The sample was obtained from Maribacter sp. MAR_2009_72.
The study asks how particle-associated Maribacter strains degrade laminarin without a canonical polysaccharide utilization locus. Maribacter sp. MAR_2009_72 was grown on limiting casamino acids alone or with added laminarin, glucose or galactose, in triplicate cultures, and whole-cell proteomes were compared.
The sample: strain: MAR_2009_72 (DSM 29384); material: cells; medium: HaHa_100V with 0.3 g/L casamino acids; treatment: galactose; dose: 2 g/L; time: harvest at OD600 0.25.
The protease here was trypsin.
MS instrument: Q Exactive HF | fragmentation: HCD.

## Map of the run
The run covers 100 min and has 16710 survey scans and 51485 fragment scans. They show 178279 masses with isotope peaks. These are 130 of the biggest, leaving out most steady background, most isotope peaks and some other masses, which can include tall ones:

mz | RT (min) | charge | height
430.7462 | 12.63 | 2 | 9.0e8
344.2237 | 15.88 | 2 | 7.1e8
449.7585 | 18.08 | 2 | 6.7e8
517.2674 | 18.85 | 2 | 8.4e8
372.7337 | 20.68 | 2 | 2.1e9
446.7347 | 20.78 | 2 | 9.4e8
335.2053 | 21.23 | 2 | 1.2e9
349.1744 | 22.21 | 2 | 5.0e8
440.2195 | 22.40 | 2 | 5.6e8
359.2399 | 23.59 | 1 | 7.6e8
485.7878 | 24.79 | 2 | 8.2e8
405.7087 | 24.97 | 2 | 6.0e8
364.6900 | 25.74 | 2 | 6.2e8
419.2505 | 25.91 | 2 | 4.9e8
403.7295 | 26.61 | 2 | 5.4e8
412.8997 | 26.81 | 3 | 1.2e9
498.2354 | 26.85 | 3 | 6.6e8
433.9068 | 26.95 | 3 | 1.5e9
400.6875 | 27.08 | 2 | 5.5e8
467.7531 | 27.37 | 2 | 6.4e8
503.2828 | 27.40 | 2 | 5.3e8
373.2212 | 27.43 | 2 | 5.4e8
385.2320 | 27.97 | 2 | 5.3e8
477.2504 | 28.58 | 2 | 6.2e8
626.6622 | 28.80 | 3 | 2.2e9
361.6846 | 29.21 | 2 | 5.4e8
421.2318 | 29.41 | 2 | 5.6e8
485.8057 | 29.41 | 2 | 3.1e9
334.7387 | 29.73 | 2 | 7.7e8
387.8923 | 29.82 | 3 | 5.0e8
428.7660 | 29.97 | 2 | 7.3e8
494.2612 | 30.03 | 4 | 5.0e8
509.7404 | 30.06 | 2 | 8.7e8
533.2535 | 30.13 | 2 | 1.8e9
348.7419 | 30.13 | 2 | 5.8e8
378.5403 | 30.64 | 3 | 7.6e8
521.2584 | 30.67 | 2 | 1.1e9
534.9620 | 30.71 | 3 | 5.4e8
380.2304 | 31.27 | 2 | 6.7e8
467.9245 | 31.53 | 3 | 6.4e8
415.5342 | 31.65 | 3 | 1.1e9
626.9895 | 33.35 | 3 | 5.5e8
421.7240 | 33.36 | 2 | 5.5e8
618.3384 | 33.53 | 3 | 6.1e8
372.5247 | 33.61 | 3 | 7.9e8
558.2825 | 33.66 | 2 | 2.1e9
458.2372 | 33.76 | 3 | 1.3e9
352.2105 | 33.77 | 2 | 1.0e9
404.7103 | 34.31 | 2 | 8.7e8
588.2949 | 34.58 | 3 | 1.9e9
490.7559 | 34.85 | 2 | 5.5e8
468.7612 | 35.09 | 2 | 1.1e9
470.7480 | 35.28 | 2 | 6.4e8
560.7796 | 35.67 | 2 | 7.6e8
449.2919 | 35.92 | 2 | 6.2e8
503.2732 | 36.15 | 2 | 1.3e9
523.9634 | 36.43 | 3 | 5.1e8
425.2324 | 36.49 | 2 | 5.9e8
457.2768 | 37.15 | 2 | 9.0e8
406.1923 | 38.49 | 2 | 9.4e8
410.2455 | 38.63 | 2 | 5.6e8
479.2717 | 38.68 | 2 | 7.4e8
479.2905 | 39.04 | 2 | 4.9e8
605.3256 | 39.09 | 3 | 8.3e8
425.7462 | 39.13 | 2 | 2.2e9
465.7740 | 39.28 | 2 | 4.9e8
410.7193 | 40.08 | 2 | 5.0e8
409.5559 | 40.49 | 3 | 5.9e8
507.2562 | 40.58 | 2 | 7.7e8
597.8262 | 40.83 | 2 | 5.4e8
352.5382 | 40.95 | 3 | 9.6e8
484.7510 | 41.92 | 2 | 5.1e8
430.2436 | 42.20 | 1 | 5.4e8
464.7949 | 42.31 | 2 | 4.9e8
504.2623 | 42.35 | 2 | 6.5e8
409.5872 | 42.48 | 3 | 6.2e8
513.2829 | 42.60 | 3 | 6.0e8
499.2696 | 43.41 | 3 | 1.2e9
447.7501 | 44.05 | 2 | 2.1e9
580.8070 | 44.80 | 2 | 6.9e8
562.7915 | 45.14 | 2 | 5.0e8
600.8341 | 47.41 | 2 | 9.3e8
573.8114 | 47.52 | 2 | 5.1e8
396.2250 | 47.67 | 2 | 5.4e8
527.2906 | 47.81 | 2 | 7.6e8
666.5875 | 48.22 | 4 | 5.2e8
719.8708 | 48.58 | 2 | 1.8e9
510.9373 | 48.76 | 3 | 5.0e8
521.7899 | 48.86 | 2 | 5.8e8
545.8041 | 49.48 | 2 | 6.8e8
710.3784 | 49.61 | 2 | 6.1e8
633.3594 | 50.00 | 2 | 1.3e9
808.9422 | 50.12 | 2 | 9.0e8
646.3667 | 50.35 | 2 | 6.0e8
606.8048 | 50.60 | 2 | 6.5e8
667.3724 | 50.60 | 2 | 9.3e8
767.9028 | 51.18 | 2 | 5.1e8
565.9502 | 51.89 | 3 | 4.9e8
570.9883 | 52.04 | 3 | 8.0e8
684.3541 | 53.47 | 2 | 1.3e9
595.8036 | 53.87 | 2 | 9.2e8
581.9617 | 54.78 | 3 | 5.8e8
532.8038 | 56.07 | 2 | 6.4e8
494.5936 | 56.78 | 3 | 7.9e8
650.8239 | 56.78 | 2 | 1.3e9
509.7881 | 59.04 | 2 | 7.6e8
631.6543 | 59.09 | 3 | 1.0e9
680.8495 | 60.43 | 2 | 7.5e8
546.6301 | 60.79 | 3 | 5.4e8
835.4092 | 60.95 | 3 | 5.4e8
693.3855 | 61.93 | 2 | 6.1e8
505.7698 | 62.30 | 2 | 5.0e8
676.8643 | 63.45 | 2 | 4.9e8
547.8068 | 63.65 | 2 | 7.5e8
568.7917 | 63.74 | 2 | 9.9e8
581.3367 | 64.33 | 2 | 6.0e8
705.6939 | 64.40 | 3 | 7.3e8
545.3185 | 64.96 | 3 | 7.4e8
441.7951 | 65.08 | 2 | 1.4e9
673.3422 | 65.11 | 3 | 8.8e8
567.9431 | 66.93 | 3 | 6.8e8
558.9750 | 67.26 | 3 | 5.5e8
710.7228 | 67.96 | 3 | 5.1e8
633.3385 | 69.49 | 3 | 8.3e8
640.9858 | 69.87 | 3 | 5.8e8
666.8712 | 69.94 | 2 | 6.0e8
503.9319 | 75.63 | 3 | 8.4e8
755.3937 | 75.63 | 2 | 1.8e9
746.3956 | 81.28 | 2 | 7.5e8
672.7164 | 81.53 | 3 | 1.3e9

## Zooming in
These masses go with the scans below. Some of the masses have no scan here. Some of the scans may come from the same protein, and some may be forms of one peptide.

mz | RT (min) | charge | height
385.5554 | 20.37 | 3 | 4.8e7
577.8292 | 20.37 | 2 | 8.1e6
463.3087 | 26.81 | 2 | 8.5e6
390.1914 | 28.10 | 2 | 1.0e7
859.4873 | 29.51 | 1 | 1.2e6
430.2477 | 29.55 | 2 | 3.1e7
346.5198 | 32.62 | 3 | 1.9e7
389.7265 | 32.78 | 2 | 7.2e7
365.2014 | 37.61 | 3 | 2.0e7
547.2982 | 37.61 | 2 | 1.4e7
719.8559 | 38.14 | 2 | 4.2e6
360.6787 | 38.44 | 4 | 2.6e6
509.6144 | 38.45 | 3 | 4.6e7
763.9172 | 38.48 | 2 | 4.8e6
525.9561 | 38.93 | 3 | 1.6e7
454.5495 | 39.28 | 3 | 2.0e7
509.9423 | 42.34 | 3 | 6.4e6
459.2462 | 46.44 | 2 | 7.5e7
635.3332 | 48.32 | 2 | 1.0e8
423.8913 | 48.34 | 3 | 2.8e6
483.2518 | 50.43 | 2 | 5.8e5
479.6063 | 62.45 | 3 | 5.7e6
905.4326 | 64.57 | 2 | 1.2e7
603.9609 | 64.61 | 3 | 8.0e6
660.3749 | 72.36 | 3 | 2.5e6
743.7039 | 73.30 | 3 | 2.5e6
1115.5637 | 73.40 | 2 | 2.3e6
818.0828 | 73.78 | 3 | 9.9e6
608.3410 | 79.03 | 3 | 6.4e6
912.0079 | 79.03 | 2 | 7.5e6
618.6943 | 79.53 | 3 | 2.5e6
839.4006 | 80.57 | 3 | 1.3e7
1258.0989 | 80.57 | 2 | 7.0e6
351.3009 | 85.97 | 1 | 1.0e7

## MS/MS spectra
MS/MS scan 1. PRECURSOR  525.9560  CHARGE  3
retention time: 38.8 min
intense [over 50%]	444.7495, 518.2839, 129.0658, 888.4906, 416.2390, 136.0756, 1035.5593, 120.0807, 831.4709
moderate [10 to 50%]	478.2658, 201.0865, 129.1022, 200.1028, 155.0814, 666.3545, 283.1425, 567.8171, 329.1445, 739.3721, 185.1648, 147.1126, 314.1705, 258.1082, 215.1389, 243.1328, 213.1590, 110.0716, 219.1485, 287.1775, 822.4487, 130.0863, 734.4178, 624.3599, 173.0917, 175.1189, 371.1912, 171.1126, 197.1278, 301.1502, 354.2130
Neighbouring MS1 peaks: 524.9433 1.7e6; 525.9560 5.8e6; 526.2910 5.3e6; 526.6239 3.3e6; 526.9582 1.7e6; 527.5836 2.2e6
Top hit: AGAEIVFGPGAKPAYK
Certainty: 99%
Runners-up: -
Assigned peaks:
* 147.11 = y1+ +K
* 478.27 = y4+ +PAY
* 734.42 = y7+ +GAK
* 831.47 = y8+ +P
* 416.24 = y8++
* 888.49 = y9+ +G
* 444.75 = y9++
* 1035.56 = y10+ +F
* 518.28 = y10++
* 567.82 = y11++ +V
* 624.36 = y12++ +I
* 129.07 = b2+ +AG
* 200.10 = b3+ +A
* 329.14 = b4+ +E
* 129.10 = y1-H2O+
* 130.09 = y1-NH3+
* 301.15 = a4+
* 155.08 = internal GP
* 173.09 = internal AE-CO
* 185.16 = internal IV-CO
* 201.09 = internal AE
* 213.16 = internal IV
* 215.14 = internal EI-CO
* 243.13 = internal EI
* 258.11 = internal GAE
* 314.17 = internal AEI
* 354.21 = internal PGAK
* 371.19 = internal GAEI
* 120.08 = immonium F
* 136.08 = immonium Y

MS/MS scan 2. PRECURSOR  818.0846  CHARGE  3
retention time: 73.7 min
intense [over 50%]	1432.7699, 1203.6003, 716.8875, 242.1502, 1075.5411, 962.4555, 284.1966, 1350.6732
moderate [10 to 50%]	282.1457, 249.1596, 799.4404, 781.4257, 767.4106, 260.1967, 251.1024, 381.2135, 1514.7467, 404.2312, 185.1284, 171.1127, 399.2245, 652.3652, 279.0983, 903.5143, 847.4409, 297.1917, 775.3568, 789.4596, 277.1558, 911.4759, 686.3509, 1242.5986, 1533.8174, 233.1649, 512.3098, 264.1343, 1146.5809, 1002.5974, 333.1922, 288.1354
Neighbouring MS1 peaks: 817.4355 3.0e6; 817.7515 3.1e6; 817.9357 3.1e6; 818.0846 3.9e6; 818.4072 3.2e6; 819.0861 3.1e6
Top hit: IAGMEQTWTPDAFVDKTVAELK via the M+2 peak
Certainty: 90%
Runners-up: -
Assigned peaks:
* 260.20 = y2+ +LK
* 903.51 = y8+
* 1432.77 = y13+
* 716.89 = y13++
* 1533.82 = y14+ +T
* 767.41 = y14++
* 185.13 = b2+ +IA
* 242.15 = b3+ +G

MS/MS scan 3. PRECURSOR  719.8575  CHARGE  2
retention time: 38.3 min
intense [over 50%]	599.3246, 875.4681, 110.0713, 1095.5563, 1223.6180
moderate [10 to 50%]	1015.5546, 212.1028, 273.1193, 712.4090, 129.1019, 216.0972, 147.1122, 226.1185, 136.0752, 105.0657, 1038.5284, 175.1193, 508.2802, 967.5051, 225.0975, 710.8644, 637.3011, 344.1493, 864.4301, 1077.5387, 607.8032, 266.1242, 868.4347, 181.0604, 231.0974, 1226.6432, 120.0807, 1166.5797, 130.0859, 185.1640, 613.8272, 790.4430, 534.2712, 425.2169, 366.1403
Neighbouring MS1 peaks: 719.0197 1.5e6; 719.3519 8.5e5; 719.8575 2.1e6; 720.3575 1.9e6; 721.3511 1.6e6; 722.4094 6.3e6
Top hit: SQGAGYYLPNNVR
Certainty: 90%
Runners-up: -
Assigned peaks:
* 175.12 = y1+ +R
* 599.32 = y5+
* 712.41 = y6+ +L
* 875.47 = y7+ +Y
* 1038.53 = y8+ +Y
* 1095.56 = y9+ +G
* 1166.58 = y10+ +A
* 1223.62 = y11+ +G
* 216.10 = b2+ +SQ
* 273.12 = b3+ +G
* 212.10 = internal PN
* 425.22 = internal PNNV
* 136.08 = immonium Y

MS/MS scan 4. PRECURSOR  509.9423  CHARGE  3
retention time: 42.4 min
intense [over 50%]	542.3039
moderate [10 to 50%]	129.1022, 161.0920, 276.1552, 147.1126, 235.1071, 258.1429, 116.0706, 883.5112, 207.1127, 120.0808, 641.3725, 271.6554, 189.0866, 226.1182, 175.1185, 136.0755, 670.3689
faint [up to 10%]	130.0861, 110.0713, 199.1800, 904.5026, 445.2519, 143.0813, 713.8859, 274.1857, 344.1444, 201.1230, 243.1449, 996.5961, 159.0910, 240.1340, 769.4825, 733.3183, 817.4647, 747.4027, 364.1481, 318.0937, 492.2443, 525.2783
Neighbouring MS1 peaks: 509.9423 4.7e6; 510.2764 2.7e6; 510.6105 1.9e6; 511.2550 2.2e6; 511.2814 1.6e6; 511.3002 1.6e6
Top hit: TSN[+0.9840]DIINKVPGVNR
Certainty: 95%
Runners-up: -
Assigned peaks:
* 175.12 = y1+ +R
* 445.25 = y4+ +GVN
* 542.30 = y5+ +P
* 271.66 = y5++
* 641.37 = y6+ +V
* 883.51 = y8+ +NK
* 996.60 = y9+ +I
* 670.37 = y12++ +N[+0.9840]DI
* 713.89 = y13++ +S
* 189.09 = b2+ +TS
* 525.28 = y5-NH3+
* 161.09 = a2+
* 243.14 = internal NK
* 318.09 = internal SN[+0.9840]D
* 344.14 = internal N[+0.9840]DI

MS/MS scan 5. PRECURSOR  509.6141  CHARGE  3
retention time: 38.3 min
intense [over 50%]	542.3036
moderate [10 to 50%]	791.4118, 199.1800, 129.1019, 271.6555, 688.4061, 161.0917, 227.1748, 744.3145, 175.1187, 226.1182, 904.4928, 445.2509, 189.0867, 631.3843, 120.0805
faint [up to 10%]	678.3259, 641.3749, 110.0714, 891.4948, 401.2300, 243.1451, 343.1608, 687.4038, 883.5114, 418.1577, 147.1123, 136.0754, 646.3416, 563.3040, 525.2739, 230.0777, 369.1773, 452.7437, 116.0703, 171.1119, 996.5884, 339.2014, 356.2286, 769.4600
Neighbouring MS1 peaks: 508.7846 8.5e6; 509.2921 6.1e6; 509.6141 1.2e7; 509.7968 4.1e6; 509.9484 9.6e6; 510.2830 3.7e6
Relative to scan 4, this peptide measures about 0.98 Da lighter. Shared peaks include that scan's b2+, y1+, y4+, y5+, y5++, y6+, y8+ and y9+.
Top hit: TSNDIINKVPGVNR
Certainty: 99%
Runners-up: -
Assigned peaks:
* 175.12 = y1+ +R
* 445.25 = y4+ +GVN
* 542.30 = y5+ +P
* 271.66 = y5++
* 641.37 = y6+ +V
* 769.46 = y7+ +K
* 883.51 = y8+ +N
* 996.59 = y9+ +I
* 189.09 = b2+ +TS
* 418.16 = b4+ +ND
* 525.27 = y5-NH3+
* 161.09 = a2+
* 343.16 = internal NDI
* 356.23 = internal INK

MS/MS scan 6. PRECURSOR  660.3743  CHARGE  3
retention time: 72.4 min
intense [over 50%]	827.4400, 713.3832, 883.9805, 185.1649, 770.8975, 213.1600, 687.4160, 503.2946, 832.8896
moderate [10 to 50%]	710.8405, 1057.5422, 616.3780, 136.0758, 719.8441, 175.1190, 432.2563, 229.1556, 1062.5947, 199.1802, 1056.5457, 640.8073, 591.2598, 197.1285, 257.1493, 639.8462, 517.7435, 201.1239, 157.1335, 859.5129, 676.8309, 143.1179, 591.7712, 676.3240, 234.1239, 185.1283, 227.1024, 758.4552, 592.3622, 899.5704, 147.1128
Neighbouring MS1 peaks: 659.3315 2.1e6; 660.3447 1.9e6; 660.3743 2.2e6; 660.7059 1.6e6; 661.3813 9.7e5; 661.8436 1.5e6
Top hit: VLILDFGSQYTQLIGRR
Certainty: 90%
Runners-up: -
Assigned peaks:
* 175.12 = y1+ +R
* 639.85 = y11++
* 713.38 = y12++ +F
* 770.90 = y13++ +D
* 827.44 = y14++ +L
* 883.98 = y15++ +I
* 213.16 = b2+ +VL
* 185.16 = a2+
* 136.08 = immonium Y

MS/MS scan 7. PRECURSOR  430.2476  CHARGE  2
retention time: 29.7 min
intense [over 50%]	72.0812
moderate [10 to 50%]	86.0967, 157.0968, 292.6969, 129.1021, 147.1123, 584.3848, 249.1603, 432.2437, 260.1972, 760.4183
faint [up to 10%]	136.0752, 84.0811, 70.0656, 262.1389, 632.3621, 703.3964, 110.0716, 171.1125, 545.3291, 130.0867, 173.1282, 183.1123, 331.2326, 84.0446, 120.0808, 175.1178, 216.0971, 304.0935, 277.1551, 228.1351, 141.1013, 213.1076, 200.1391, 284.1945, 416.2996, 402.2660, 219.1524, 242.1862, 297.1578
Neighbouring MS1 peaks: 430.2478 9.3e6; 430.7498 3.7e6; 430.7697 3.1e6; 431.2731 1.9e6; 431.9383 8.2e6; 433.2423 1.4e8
Top hit: VGASLGIDK
Certainty: 99%
Runners-up: -
Assigned peaks:
* 147.11 = y1+ +K
* 262.14 = y2+ +D
* 432.24 = y4+ +GI
* 545.33 = y5+ +L
* 632.36 = y6+ +S
* 703.40 = y7+ +A
* 760.42 = y8+ +G
* 157.10 = b2+ +VG
* 228.14 = b3+ +A
* 130.09 = y1-NH3+
* 297.16 = b4-H2O+
* 129.10 = a2+
* 200.14 = a3+
* 171.11 = internal LG
* 216.10 = internal GAS
* 284.19 = internal LGI
* 72.08 = immonium V
* 84.08 = immonium K-NH3
* 86.10 = immonium L/I

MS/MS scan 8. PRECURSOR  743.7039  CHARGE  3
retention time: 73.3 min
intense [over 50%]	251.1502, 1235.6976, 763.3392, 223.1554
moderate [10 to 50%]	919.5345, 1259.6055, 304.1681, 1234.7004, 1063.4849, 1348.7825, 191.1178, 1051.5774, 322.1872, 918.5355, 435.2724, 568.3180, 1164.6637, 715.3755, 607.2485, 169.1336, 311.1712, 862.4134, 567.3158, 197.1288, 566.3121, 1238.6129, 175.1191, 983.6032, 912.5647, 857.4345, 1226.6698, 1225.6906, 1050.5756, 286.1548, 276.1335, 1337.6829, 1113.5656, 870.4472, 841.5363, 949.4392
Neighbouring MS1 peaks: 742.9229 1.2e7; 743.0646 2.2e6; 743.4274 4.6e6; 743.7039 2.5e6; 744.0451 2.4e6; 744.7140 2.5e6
Top hit: VWQAGAMLLPVNSVGVMGDER
Certainty: 90%
Runners-up: -
Assigned peaks:
* 175.12 = y1+ +R
* 607.25 = y5+
* 763.34 = y7+ +GV
* 862.41 = y8+ +V
* 949.44 = y9+ +S
* 1063.48 = y10+ +N
* 1259.61 = y12+ +PV
* 286.15 = b2+ +VW
* 857.43 = b8+
* 311.17 = internal PVN
Further peaks fit a co-eluting peptide: HLALMPYVADLLK [z=2] - b2+ 251.15, b3+ 322.19, b4+ 435.27, b5+ 566.31, y8+ 918.54

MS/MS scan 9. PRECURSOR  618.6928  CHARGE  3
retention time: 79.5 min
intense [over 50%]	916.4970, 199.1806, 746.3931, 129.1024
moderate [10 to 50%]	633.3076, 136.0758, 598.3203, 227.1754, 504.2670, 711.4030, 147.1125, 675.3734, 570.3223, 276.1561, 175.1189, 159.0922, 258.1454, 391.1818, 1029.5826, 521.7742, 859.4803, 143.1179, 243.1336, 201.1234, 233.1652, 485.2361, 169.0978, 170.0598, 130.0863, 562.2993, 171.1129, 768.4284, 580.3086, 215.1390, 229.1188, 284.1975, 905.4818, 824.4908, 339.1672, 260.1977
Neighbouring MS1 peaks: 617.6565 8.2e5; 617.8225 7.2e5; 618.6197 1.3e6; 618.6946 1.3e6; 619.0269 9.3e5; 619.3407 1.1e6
Top hit: ILPASTAGLIGLLELDEK via the M+1 peak
Certainty: 99%
Runners-up: -
Assigned peaks:
* 147.11 = y1+ +K
* 276.16 = y2+ +E
* 391.18 = y3+ +D
* 504.27 = y4+ +L
* 633.31 = y5+ +E
* 746.39 = y6+ +L
* 859.48 = y7+ +L
* 916.50 = y8+ +G
* 1029.58 = y9+ +I
* 227.18 = b2+ +IL
* 711.40 = b8+
* 824.49 = b9+ +L
* 129.10 = y1-H2O+
* 130.09 = y1-NH3+
* 258.15 = y2-H2O+
* 199.18 = a2+
* 143.12 = internal GL-CO
* 169.10 = internal PA
* 171.11 = internal GL
* 201.12 = internal LD-CO
* 215.14 = internal LE-CO
* 229.12 = internal LD
* 243.13 = internal LE
* 284.20 = internal GLI
* 485.24 = internal PASTAG

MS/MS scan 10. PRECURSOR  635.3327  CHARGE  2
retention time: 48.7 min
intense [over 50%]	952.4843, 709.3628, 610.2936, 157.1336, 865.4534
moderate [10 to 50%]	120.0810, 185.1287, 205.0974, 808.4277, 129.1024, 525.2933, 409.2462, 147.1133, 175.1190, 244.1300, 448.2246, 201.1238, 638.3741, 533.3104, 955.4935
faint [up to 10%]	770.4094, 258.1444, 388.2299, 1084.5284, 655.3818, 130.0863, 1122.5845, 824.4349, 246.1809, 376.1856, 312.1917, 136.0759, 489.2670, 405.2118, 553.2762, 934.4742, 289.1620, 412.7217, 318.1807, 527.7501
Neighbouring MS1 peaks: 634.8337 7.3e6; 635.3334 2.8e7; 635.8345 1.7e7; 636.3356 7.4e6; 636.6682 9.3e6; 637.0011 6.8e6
Top hit: FGISGVVGTNYR
Certainty: 99%
Runners-up: -
Assigned peaks:
* 175.12 = y1+ +R
* 553.28 = y4+ +TNY
* 610.29 = y5+ +G
* 709.36 = y6+ +V
* 808.43 = y7+ +V
* 865.45 = y8+ +G
* 952.48 = y9+ +S
* 1122.58 = y11+ +GI
* 205.10 = b2+ +FG
* 318.18 = b3+ +I
* 405.21 = b4+ +S
* 934.47 = y9-H2O+
* 201.12 = internal IS
* 244.13 = internal SGV
* 258.14 = internal GIS
* 120.08 = immonium F
* 136.08 = immonium Y

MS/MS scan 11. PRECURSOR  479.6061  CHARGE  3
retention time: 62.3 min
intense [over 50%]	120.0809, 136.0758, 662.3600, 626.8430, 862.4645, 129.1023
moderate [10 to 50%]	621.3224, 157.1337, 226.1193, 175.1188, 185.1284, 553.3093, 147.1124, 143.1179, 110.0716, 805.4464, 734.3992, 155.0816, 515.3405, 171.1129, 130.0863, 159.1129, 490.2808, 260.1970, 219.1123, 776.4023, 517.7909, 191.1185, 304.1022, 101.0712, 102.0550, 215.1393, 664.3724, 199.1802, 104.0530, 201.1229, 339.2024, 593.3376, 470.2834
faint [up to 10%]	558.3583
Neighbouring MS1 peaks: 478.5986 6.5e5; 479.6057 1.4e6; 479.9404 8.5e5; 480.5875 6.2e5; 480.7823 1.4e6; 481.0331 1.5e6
Top hit: IAFAQLYDALRR
Certainty: 99%
Runners-up: -
Assigned peaks:
* 175.12 = y1+ +R
* 515.34 = y4+ +ALR
* 517.79 = y8++
* 553.31 = y9++ +A
* 626.84 = y10++ +F
* 662.36 = y11++ +A
* 185.13 = b2+ +IA
* 776.40 = y6-NH3+
* 157.13 = a2+
* 191.12 = internal AF-CO
* 219.11 = internal AF
* 101.07 = immonium Q
* 120.08 = immonium F
* 136.08 = immonium Y

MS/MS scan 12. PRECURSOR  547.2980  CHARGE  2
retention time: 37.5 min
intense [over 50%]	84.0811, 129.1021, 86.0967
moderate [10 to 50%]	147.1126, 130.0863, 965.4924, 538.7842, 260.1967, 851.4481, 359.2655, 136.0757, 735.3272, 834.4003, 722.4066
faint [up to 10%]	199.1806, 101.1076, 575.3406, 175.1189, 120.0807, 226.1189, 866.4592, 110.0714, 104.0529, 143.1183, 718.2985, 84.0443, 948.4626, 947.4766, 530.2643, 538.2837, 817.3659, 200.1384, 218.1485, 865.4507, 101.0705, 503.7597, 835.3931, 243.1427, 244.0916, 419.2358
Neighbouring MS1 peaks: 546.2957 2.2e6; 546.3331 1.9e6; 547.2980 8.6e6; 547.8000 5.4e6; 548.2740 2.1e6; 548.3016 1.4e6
Top hit: KNEFTDVLK
Certainty: 99%
Runners-up: -
Assigned peaks:
* 147.11 = y1+ +K
* 260.20 = y2+ +L
* 359.27 = y3+ +V
* 575.34 = y5+ +TD
* 722.41 = y6+ +F
* 851.45 = y7+ +E
* 965.49 = y8+ +N
* 243.14 = b2+ +KN
* 735.33 = b6+
* 834.40 = b7+ +V
* 947.48 = b8+ +L
* 129.10 = y1-H2O+
* 130.09 = y1-NH3+
* 948.46 = y8-NH3+
* 226.12 = b2-NH3+
* 718.30 = b6-NH3+
* 817.37 = b7-NH3+
* 101.11 = a1+
* 538.28 = precursor-H2O++
* 538.78 = precursor-NH3++
* 244.09 = internal NE
* 84.04 = immonium E-H2O
* 84.08 = immonium K-NH3
* 86.10 = immonium L/I
* 120.08 = immonium F

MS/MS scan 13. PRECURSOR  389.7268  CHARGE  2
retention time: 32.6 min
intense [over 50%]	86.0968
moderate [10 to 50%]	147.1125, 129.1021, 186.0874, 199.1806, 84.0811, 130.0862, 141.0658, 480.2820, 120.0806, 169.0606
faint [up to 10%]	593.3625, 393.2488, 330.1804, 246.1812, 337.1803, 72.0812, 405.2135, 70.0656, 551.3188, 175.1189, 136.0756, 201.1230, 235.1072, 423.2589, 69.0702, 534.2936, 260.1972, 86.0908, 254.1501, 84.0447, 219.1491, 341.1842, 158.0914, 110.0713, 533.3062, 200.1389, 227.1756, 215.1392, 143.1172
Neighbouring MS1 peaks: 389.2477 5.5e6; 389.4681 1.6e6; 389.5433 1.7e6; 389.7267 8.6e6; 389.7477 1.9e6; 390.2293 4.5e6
Top hit: ANLSFVK
Certainty: 90%
Runners-up: -
Assigned peaks:
* 147.11 = y1+ +K
* 246.18 = y2+ +V
* 393.25 = y3+ +F
* 480.28 = y4+ +S
* 593.36 = y5+ +L
* 186.09 = b2+ +AN
* 129.10 = y1-H2O+
* 130.09 = y1-NH3+
* 169.06 = b2-NH3+
* 158.09 = a2+
* 201.12 = internal LS
* 235.11 = internal SF
* 72.08 = immonium V
* 84.08 = immonium K-NH3
* 86.10 = immonium L/I
* 120.08 = immonium F

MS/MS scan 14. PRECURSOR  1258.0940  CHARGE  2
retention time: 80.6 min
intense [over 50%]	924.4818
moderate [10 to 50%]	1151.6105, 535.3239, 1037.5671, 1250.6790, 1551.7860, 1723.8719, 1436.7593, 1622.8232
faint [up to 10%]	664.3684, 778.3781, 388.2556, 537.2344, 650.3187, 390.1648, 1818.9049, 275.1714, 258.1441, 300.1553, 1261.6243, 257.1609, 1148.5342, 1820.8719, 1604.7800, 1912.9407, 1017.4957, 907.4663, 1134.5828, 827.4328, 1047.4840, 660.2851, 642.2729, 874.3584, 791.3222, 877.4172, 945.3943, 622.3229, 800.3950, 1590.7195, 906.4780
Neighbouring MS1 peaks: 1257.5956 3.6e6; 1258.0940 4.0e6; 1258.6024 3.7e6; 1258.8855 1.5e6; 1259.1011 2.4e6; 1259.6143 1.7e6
Top hit: AVESTDGMTADWVNLPYEFLQK via the M+1 peak
Certainty: 99%
Runners-up: -
Assigned peaks:
* 275.17 = y2+ +QK
* 388.26 = y3+ +L
* 535.32 = y4+ +F
* 664.37 = y5+ +E
* 827.43 = y6+ +Y
* 924.48 = y7+ +P
* 1037.57 = y8+ +L
* 1151.61 = y9+ +N
* 1250.68 = y10+ +V
* 1436.76 = y11+ +W
* 1551.79 = y12+ +D
* 1622.82 = y13+ +A
* 1723.87 = y14+ +T
* 300.16 = b3+ +AVE
* 660.29 = b7+
* 791.32 = b8+ +M
* 1590.72 = b15+
* 257.16 = y2-H2O+
* 258.14 = y2-NH3+
* 906.48 = y7-H2O+
* 1134.58 = y9-NH3+
* 642.27 = b7-H2O+
* 874.36 = b9-H2O+
* 945.39 = b10-H2O+
* 390.16 = internal PYE
* 537.23 = internal PYEF
* 650.32 = internal PYEFL
* 778.38 = internal PYEFLQ

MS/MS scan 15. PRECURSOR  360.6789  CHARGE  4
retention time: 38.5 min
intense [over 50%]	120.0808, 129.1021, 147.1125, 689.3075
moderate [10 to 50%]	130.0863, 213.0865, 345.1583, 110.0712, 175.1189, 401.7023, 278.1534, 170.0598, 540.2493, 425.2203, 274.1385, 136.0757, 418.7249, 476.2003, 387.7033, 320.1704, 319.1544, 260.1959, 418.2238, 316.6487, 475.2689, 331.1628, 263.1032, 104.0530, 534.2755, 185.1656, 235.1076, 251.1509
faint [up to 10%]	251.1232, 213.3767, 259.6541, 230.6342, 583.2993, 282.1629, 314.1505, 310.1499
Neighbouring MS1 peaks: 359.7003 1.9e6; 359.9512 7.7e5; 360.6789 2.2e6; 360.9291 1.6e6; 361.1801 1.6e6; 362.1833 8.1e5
Top hit: SHHNVGGLPDFMK via the M+1 peak
Certainty: 99%
Runners-up: -
Assigned peaks:
* 147.11 = y1+ +K
* 278.15 = y2+ +M
* 425.22 = y3+ +F
* 540.25 = y4+ +D
* 319.15 = y5++ +P
* 476.20 = b4+
* 316.65 = b6++ +VG
* 689.31 = b7+ +G
* 345.16 = b7++
* 401.70 = b8++ +L
* 129.10 = y1-H2O+
* 130.09 = y1-NH3+
* 310.15 = y5-H2O++
* 213.09 = internal PD
* 235.11 = internal DF-CO
* 263.10 = internal DF
* 104.05 = immonium M
* 110.07 = immonium H
* 120.08 = immonium F

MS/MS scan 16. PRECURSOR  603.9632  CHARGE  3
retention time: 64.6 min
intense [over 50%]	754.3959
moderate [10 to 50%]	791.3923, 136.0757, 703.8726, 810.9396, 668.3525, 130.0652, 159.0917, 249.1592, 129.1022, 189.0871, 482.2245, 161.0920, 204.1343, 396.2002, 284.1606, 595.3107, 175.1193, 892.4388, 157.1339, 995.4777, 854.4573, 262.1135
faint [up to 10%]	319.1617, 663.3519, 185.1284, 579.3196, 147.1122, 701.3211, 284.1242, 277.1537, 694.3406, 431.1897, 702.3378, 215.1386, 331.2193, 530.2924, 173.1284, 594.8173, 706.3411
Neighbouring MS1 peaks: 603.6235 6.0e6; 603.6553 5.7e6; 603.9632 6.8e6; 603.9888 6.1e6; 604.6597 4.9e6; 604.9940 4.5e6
Top hit: IAGMEQTWTPDAFVDK via the M+1 peak
Certainty: 90%
Runners-up: -
Assigned peaks:
* 147.11 = y1+ +K
* 694.34 = y6+
* 791.39 = y7+ +P
* 396.20 = y7++
* 892.44 = y8+ +T
* 185.13 = b2+ +IA
* 129.10 = y1-H2O+
* 157.13 = a2+
* 284.12 = internal PDA
* 431.19 = internal PDAF
* 159.09 = immonium W
Further peaks fit a co-eluting peptide: YIFNYLGSQQLYDGK [z=3] - y2+ 204.13, b2+ 277.15, y3+ 319.16, y4+ 482.22, y5+ 595.31, y9+ 995.48

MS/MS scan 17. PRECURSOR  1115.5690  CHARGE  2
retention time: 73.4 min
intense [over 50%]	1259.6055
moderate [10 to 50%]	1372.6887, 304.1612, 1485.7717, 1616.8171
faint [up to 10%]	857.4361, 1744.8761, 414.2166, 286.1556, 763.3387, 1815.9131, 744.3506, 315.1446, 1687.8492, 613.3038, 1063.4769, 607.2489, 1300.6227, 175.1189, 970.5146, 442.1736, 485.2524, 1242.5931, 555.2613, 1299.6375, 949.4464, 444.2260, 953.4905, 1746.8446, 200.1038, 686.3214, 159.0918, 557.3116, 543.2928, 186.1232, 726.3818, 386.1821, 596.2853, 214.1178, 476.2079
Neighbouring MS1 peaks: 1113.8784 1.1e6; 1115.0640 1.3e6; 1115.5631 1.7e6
Top hit: VWQAGAMLLPVNSVGVMGDER via the M+1 peak
Certainty: 99%
Runners-up: -
Assigned peaks:
* 175.12 = y1+ +R
* 304.16 = y2+ +E
* 476.21 = y4+ +GD
* 607.25 = y5+ +M
* 763.34 = y7+ +GV
* 949.45 = y9+ +SV
* 1063.48 = y10+ +N
* 1259.61 = y12+ +PV
* 1372.69 = y13+ +L
* 1485.77 = y14+ +L
* 1616.82 = y15+ +M
* 1687.85 = y16+ +A
* 1744.88 = y17+ +G
* 1815.91 = y18+ +A
* 286.16 = b2+ +VW
* 414.22 = b3+ +Q
* 485.25 = b4+ +A
* 613.30 = b6+ +GA
* 744.35 = b7+ +M
* 857.44 = b8+ +L
* 970.51 = b9+ +L
* 1242.59 = y12-NH3+
* 596.29 = b6-NH3+
* 953.49 = b9-NH3+
* 186.12 = internal VN-CO
* 200.10 = internal QA
* 214.12 = internal VN
* 315.14 = internal WQ
* 386.18 = internal WQA
* 159.09 = immonium W

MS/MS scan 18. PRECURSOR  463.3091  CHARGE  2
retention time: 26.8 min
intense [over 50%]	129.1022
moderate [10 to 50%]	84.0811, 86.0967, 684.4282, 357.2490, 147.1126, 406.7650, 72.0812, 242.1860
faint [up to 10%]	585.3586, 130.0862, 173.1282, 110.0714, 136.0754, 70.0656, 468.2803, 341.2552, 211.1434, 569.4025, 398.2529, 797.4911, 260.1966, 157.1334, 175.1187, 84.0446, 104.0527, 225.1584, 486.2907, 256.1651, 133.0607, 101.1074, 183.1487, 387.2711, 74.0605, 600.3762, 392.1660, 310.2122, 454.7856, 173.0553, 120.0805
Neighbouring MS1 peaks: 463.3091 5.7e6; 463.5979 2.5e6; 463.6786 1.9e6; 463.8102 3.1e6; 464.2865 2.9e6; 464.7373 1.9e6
Top hit: LKVVEPLK
Certainty: 99%
Runners-up: -
Assigned peaks:
* 147.11 = y1+ +K
* 260.20 = y2+ +L
* 357.25 = y3+ +P
* 486.29 = y4+ +E
* 585.36 = y5+ +V
* 684.43 = y6+ +V
* 406.77 = y7++ +K
* 242.19 = b2+ +LK
* 341.26 = b3+ +V
* 129.10 = y1-H2O+
* 130.09 = y1-NH3+
* 468.28 = y4-H2O+
* 398.25 = y7-NH3++
* 225.16 = b2-NH3+
* 183.15 = internal PL-CO
* 211.14 = internal PL
* 70.07 = immonium P
* 72.08 = immonium V
* 84.04 = immonium E-H2O
* 84.08 = immonium K-NH3
* 86.10 = immonium L/I
* 101.11 = immonium K

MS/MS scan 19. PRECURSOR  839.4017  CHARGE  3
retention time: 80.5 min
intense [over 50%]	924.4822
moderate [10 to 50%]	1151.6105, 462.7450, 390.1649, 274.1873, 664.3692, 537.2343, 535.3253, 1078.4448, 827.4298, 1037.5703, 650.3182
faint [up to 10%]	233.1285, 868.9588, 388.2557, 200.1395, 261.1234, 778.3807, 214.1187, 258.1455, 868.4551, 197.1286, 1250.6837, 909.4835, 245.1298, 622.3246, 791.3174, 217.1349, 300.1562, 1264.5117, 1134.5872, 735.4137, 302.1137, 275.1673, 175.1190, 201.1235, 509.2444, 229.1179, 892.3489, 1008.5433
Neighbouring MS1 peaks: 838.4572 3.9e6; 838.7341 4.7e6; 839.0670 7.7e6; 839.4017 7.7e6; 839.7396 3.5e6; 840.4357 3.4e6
Top hit: AVESTDGMTADWVNLPYEFLQK via the M+2 peak
Certainty: 99%
Runners-up: -
Assigned peaks:
* 275.17 = y2+ +QK
* 388.26 = y3+ +L
* 535.33 = y4+ +F
* 664.37 = y5+ +E
* 827.43 = y6+ +Y
* 924.48 = y7+ +P
* 462.75 = y7++
* 1037.57 = y8+ +L
* 1151.61 = y9+ +N
* 1250.68 = y10+ +V
* 300.16 = b3+ +AVE
* 791.32 = b8+
* 1078.44 = b11+ +TAD
* 1264.51 = b12+ +W
* 258.15 = y2-NH3+
* 1134.59 = y9-NH3+
* 201.12 = internal VE-CO
* 214.12 = internal VN
* 229.12 = internal VE
* 233.13 = internal PY-CO
* 261.12 = internal PY
* 302.11 = internal DW
* 390.16 = internal PYE
* 537.23 = internal PYEF
* 650.32 = internal PYEFL
* 778.38 = internal PYEFLQ

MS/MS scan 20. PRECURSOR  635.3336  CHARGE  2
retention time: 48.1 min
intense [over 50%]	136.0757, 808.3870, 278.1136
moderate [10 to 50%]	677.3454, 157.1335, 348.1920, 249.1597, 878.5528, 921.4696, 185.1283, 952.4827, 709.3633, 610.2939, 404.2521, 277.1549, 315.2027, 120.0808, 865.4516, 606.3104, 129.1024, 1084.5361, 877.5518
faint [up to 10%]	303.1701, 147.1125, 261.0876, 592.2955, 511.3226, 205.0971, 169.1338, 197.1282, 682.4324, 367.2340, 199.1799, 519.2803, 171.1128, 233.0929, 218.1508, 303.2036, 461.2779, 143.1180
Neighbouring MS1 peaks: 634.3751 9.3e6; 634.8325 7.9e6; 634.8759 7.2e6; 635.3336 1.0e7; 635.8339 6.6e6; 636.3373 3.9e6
Same precursor as scan 10. Recurring here: that scan's b2+, y5+, y6+, y8+ and y9+.
Top hit: FGISGVVGTNYR
Certainty: 90%
Runners-up: -
Assigned peaks:
* 610.29 = y5+
* 709.36 = y6+ +V
* 865.45 = y8+ +GV
* 952.48 = y9+ +S
* 205.10 = b2+ +FG
* 120.08 = immonium F
* 136.08 = immonium Y
Further peaks fit a co-eluting peptide: ALYLMASDTGVK [z=2] - y1+ 147.11, b2+ 185.13, y3+ 303.20, b3+ 348.19, y4+ 404.25, b4+ 461.28, y5+ 519.28, y6+ 606.31, y7+ 677.35, y8+ 808.39, y9+ 921.47, y10+ 1084.54

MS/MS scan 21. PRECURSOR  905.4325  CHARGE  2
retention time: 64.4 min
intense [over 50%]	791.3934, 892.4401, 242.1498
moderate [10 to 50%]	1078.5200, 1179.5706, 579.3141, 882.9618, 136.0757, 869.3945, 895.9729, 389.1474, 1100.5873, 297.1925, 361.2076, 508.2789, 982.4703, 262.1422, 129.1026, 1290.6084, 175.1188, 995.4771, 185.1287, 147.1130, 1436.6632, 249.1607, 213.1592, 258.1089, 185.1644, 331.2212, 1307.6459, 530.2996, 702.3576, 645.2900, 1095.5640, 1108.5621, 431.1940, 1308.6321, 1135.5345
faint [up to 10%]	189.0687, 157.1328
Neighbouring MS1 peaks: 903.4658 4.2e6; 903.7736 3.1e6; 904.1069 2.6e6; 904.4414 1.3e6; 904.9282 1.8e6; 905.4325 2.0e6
Top hit: IAGMEQTWTPDAFVDK via the M+1 peak
Certainty: 99%
Runners-up: -
Assigned peaks:
* 147.11 = y1+ +K
* 262.14 = y2+ +D
* 361.21 = y3+ +V
* 508.28 = y4+ +F
* 579.31 = y5+ +A
* 791.39 = y7+ +PD
* 892.44 = y8+ +T
* 1078.52 = y9+ +W
* 1179.57 = y10+ +T
* 1436.66 = y12+ +EQ
* 185.13 = b2+ +IA
* 242.15 = b3+ +G
* 129.10 = y1-H2O+
* 1290.61 = y11-NH3+
* 157.13 = a2+
* 189.07 = internal GM
* 258.11 = internal EQ
* 389.15 = internal MEQ
* 431.19 = internal PDAF
* 645.29 = internal PDAFVD

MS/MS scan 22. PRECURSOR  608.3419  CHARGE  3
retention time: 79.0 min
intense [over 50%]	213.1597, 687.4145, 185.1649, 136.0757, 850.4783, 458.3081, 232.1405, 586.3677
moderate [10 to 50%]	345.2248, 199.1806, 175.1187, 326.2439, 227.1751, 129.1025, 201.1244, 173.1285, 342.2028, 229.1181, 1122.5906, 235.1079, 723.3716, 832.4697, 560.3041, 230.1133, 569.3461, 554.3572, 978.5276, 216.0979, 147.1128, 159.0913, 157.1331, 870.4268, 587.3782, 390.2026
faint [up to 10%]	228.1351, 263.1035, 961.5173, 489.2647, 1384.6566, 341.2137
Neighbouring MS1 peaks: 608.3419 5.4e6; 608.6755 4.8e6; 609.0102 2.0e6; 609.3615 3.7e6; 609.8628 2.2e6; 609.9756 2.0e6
Top hit: VLILDFGSQYTQLIGR
Certainty: 99%
Runners-up: -
Assigned peaks:
* 175.12 = y1+ +R
* 232.14 = y2+ +G
* 345.22 = y3+ +I
* 458.31 = y4+ +L
* 586.37 = y5+ +Q
* 687.41 = y6+ +T
* 850.48 = y7+ +Y
* 978.53 = y8+ +Q
* 1122.59 = y10+ +GS
* 213.16 = b2+ +VL
* 326.24 = b3+ +I
* 554.36 = b5+ +LD
* 569.35 = y5-NH3+
* 832.47 = y7-H2O+
* 961.52 = y8-NH3+
* 185.16 = a2+
* 199.18 = internal LI-CO
* 201.12 = internal LD-CO
* 216.10 = internal SQ
* 227.18 = internal LI
* 229.12 = internal LD
* 230.11 = internal TQ
* 235.11 = internal DF-CO
* 263.10 = internal DF
* 342.20 = internal ILD
* 136.08 = immonium Y

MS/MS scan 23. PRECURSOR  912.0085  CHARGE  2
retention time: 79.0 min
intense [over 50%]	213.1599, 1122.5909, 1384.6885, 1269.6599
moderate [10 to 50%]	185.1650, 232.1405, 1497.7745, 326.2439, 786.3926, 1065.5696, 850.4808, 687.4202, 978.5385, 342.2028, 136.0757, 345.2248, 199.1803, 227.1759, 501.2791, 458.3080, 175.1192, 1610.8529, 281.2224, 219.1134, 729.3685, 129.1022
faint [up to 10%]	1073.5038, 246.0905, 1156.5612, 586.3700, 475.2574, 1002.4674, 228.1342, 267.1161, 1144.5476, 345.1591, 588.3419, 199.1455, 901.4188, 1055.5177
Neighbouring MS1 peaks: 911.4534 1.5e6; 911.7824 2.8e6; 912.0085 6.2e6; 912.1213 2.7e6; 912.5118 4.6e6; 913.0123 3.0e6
Same neutral mass as scan 22, in a different charge state and at about the same time. Shared peaks include that scan's y2+, y3+, y4+, y5+, y6+, y7+, y8+ and y10+.
Top hit: VLILDFGSQYTQLIGR
Certainty: 99%
Runners-up: -
Assigned peaks:
* 175.12 = y1+ +R
* 232.14 = y2+ +G
* 345.22 = y3+ +I
* 458.31 = y4+ +L
* 586.37 = y5+ +Q
* 687.42 = y6+ +T
* 850.48 = y7+ +Y
* 978.54 = y8+ +Q
* 1065.57 = y9+ +S
* 1122.59 = y10+ +G
* 1269.66 = y11+ +F
* 1384.69 = y12+ +D
* 1497.77 = y13+ +L
* 1610.85 = y14+ +I
* 213.16 = b2+ +VL
* 326.24 = b3+ +I
* 185.17 = a2+
* 199.18 = internal LI-CO
* 227.18 = internal LI
* 342.20 = internal ILD
* 136.08 = immonium Y

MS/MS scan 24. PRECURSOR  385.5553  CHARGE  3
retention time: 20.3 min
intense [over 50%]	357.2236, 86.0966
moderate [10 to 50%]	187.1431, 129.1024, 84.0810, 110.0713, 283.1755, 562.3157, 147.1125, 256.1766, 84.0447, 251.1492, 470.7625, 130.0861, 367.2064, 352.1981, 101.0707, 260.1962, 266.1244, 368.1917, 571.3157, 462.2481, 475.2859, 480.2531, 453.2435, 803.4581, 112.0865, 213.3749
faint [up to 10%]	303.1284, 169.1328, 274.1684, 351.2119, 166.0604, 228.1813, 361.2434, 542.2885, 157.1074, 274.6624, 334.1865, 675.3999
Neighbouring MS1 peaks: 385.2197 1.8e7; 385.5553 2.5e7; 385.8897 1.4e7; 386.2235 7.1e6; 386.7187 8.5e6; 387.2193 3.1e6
Top hit: TIHQISNTLK
Certainty: 99%
Runners-up: -
Assigned peaks:
* 147.11 = y1+ +K
* 260.20 = y2+ +L
* 361.24 = y3+ +T
* 475.29 = y4+ +N
* 562.32 = y5+ +S
* 675.40 = y6+ +I
* 803.46 = y7+ +Q
* 470.76 = y8++ +H
* 352.20 = b3+ +TIH
* 480.25 = b4+ +Q
* 129.10 = y1-H2O+
* 130.09 = y1-NH3+
* 334.19 = b3-H2O+
* 462.25 = b4-H2O+
* 187.14 = a2+
* 251.15 = internal IH
* 266.12 = internal HQ
* 303.13 = internal SNT
* 84.04 = immonium Q-NH3
* 84.08 = immonium K-NH3
* 86.10 = immonium L/I
* 101.07 = immonium Q
* 110.07 = immonium H

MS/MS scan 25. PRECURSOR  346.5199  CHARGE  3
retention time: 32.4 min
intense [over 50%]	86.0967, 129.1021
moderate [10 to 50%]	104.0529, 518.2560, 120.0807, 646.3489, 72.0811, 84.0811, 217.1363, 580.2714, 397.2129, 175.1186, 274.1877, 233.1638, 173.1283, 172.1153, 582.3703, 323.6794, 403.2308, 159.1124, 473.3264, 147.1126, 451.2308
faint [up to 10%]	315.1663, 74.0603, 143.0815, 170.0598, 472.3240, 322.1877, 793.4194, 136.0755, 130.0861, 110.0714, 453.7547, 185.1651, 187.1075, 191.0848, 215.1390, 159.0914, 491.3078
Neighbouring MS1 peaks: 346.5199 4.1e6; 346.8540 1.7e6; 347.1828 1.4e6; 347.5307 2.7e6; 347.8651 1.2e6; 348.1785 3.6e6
Top hit: MLFKDEVR
Certainty: 99%
Runners-up: -
Assigned peaks:
* 175.12 = y1+ +R
* 274.19 = y2+ +V
* 403.23 = y3+ +E
* 518.26 = y4+ +D
* 646.35 = y5+ +K
* 323.68 = y5++
* 793.42 = y6+ +F
* 397.21 = y6++
* 453.75 = y7++ +L
* 315.17 = y5-NH3++
* 217.14 = a2+
* 72.08 = immonium V
* 84.08 = immonium K-NH3
* 86.10 = immonium L/I
* 104.05 = immonium M
* 120.08 = immonium F

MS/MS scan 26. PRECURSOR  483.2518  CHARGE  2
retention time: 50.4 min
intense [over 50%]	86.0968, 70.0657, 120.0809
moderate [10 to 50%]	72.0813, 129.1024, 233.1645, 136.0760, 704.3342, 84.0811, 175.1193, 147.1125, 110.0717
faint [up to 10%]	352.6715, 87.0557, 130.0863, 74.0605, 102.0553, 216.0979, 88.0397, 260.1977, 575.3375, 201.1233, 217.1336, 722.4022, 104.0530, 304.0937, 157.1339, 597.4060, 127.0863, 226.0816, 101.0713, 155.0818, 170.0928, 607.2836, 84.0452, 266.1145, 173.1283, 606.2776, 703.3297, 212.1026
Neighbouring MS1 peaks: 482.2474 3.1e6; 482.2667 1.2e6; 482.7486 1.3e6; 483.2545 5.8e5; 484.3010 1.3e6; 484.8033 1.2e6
Compared with scan 12, this peptide measures about 128.09 Da lighter. Recurring here: scan 12's y1+, y2+, y5+ and y6+.
Top hit: NEFTDVLK
Certainty: 75%
Runners-up: -
Assigned peaks:
* 147.11 = y1+ +K
* 260.20 = y2+ +L
* 575.34 = y5+ +TDV
* 722.40 = y6+ +F
* 129.10 = y1-H2O+
* 130.09 = y1-NH3+
* 226.08 = b2-H2O+
* 87.06 = a1+
* 216.10 = a2+
* 72.08 = immonium V
* 74.06 = immonium T
* 84.05 = immonium E-H2O
* 84.08 = immonium K-NH3
* 86.10 = immonium L/I
* 88.04 = immonium D
* 102.06 = immonium E
* 120.08 = immonium F

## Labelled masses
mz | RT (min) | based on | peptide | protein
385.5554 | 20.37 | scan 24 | TIHQISNTLK | -
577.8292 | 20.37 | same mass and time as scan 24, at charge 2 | TIHQISNTLK | -
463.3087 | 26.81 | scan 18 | LKVVEPLK | guaA
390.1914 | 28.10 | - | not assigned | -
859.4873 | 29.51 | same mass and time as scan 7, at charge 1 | VGASLGIDK | guaA
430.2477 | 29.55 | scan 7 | VGASLGIDK | guaA
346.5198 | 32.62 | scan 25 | MLFKDEVR | guaA
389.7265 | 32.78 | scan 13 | ANLSFVK | guaA
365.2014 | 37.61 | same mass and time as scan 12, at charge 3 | KNEFTDVLK | guaA
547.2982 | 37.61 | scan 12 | KNEFTDVLK | guaA
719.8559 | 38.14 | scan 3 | SQGAGYYLPNNVR | -
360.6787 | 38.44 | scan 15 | SHHNVGGLPDFMK via the M+1 peak | guaA
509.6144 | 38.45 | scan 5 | TSNDIINKVPGVNR | guaA
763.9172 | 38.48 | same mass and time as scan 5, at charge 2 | TSNDIINKVPGVNR | guaA
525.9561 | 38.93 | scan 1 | AGAEIVFGPGAKPAYK | -
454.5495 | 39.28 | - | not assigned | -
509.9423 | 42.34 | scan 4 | TSN[+0.9840]DIINKVPGVNR | guaA
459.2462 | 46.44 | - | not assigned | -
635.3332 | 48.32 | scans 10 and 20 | FGISGVVGTNYR | -
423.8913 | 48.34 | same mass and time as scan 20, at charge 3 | FGISGVVGTNYR | -
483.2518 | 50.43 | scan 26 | NEFTDVLK (uncertain) | guaA, if the peptide is right
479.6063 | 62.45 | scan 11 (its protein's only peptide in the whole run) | IAFAQLYDALRR | Threonine synthase (A0ABY0UNX1) (rests on one peptide)
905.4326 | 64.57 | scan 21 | IAGMEQTWTPDAFVDK via the M+1 peak | guaA
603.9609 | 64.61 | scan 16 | IAGMEQTWTPDAFVDK via the M+1 peak | guaA
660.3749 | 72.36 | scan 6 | VLILDFGSQYTQLIGRR | guaA
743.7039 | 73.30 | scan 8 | VWQAGAMLLPVNSVGVMGDER | guaA
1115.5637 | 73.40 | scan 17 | VWQAGAMLLPVNSVGVMGDER via the M+1 peak | guaA
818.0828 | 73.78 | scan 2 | IAGMEQTWTPDAFVDKTVAELK via the M+2 peak | guaA
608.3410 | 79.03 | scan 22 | VLILDFGSQYTQLIGR | guaA
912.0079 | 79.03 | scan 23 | VLILDFGSQYTQLIGR | guaA
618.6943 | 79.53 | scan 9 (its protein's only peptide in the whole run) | ILPASTAGLIGLLELDEK via the M+1 peak | Threonine synthase (A0ABY0UNX1) (rests on one peptide)
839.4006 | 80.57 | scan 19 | AVESTDGMTADWVNLPYEFLQK via the M+2 peak | guaA
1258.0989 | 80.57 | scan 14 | AVESTDGMTADWVNLPYEFLQK via the M+1 peak | guaA
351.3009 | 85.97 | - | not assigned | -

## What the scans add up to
- Scans 2, 4, 5, 6, 7, 8, 12, 13, 14, 15, 16, 17, 18, 19, 21, 22, 23 and 25: 13 peptides of GMP synthase [glutamine-hydrolyzing] (guaA, A0ABY0U3A4, Maribacter dokdonensis). These scans cover residues 5-21, 104-110, 187-208, 253-261, 342-370, 372-380, 429-449 and 459-494 of its 510 residues. Scan 26 may belong here too.
- Scans 9 and 11: 2 peptides of Threonine synthase (SAMN05192545_2472, A0ABY0UNX1, Maribacter dokdonensis). These scans cover residues 84-95 and 320-337 of its 353 residues.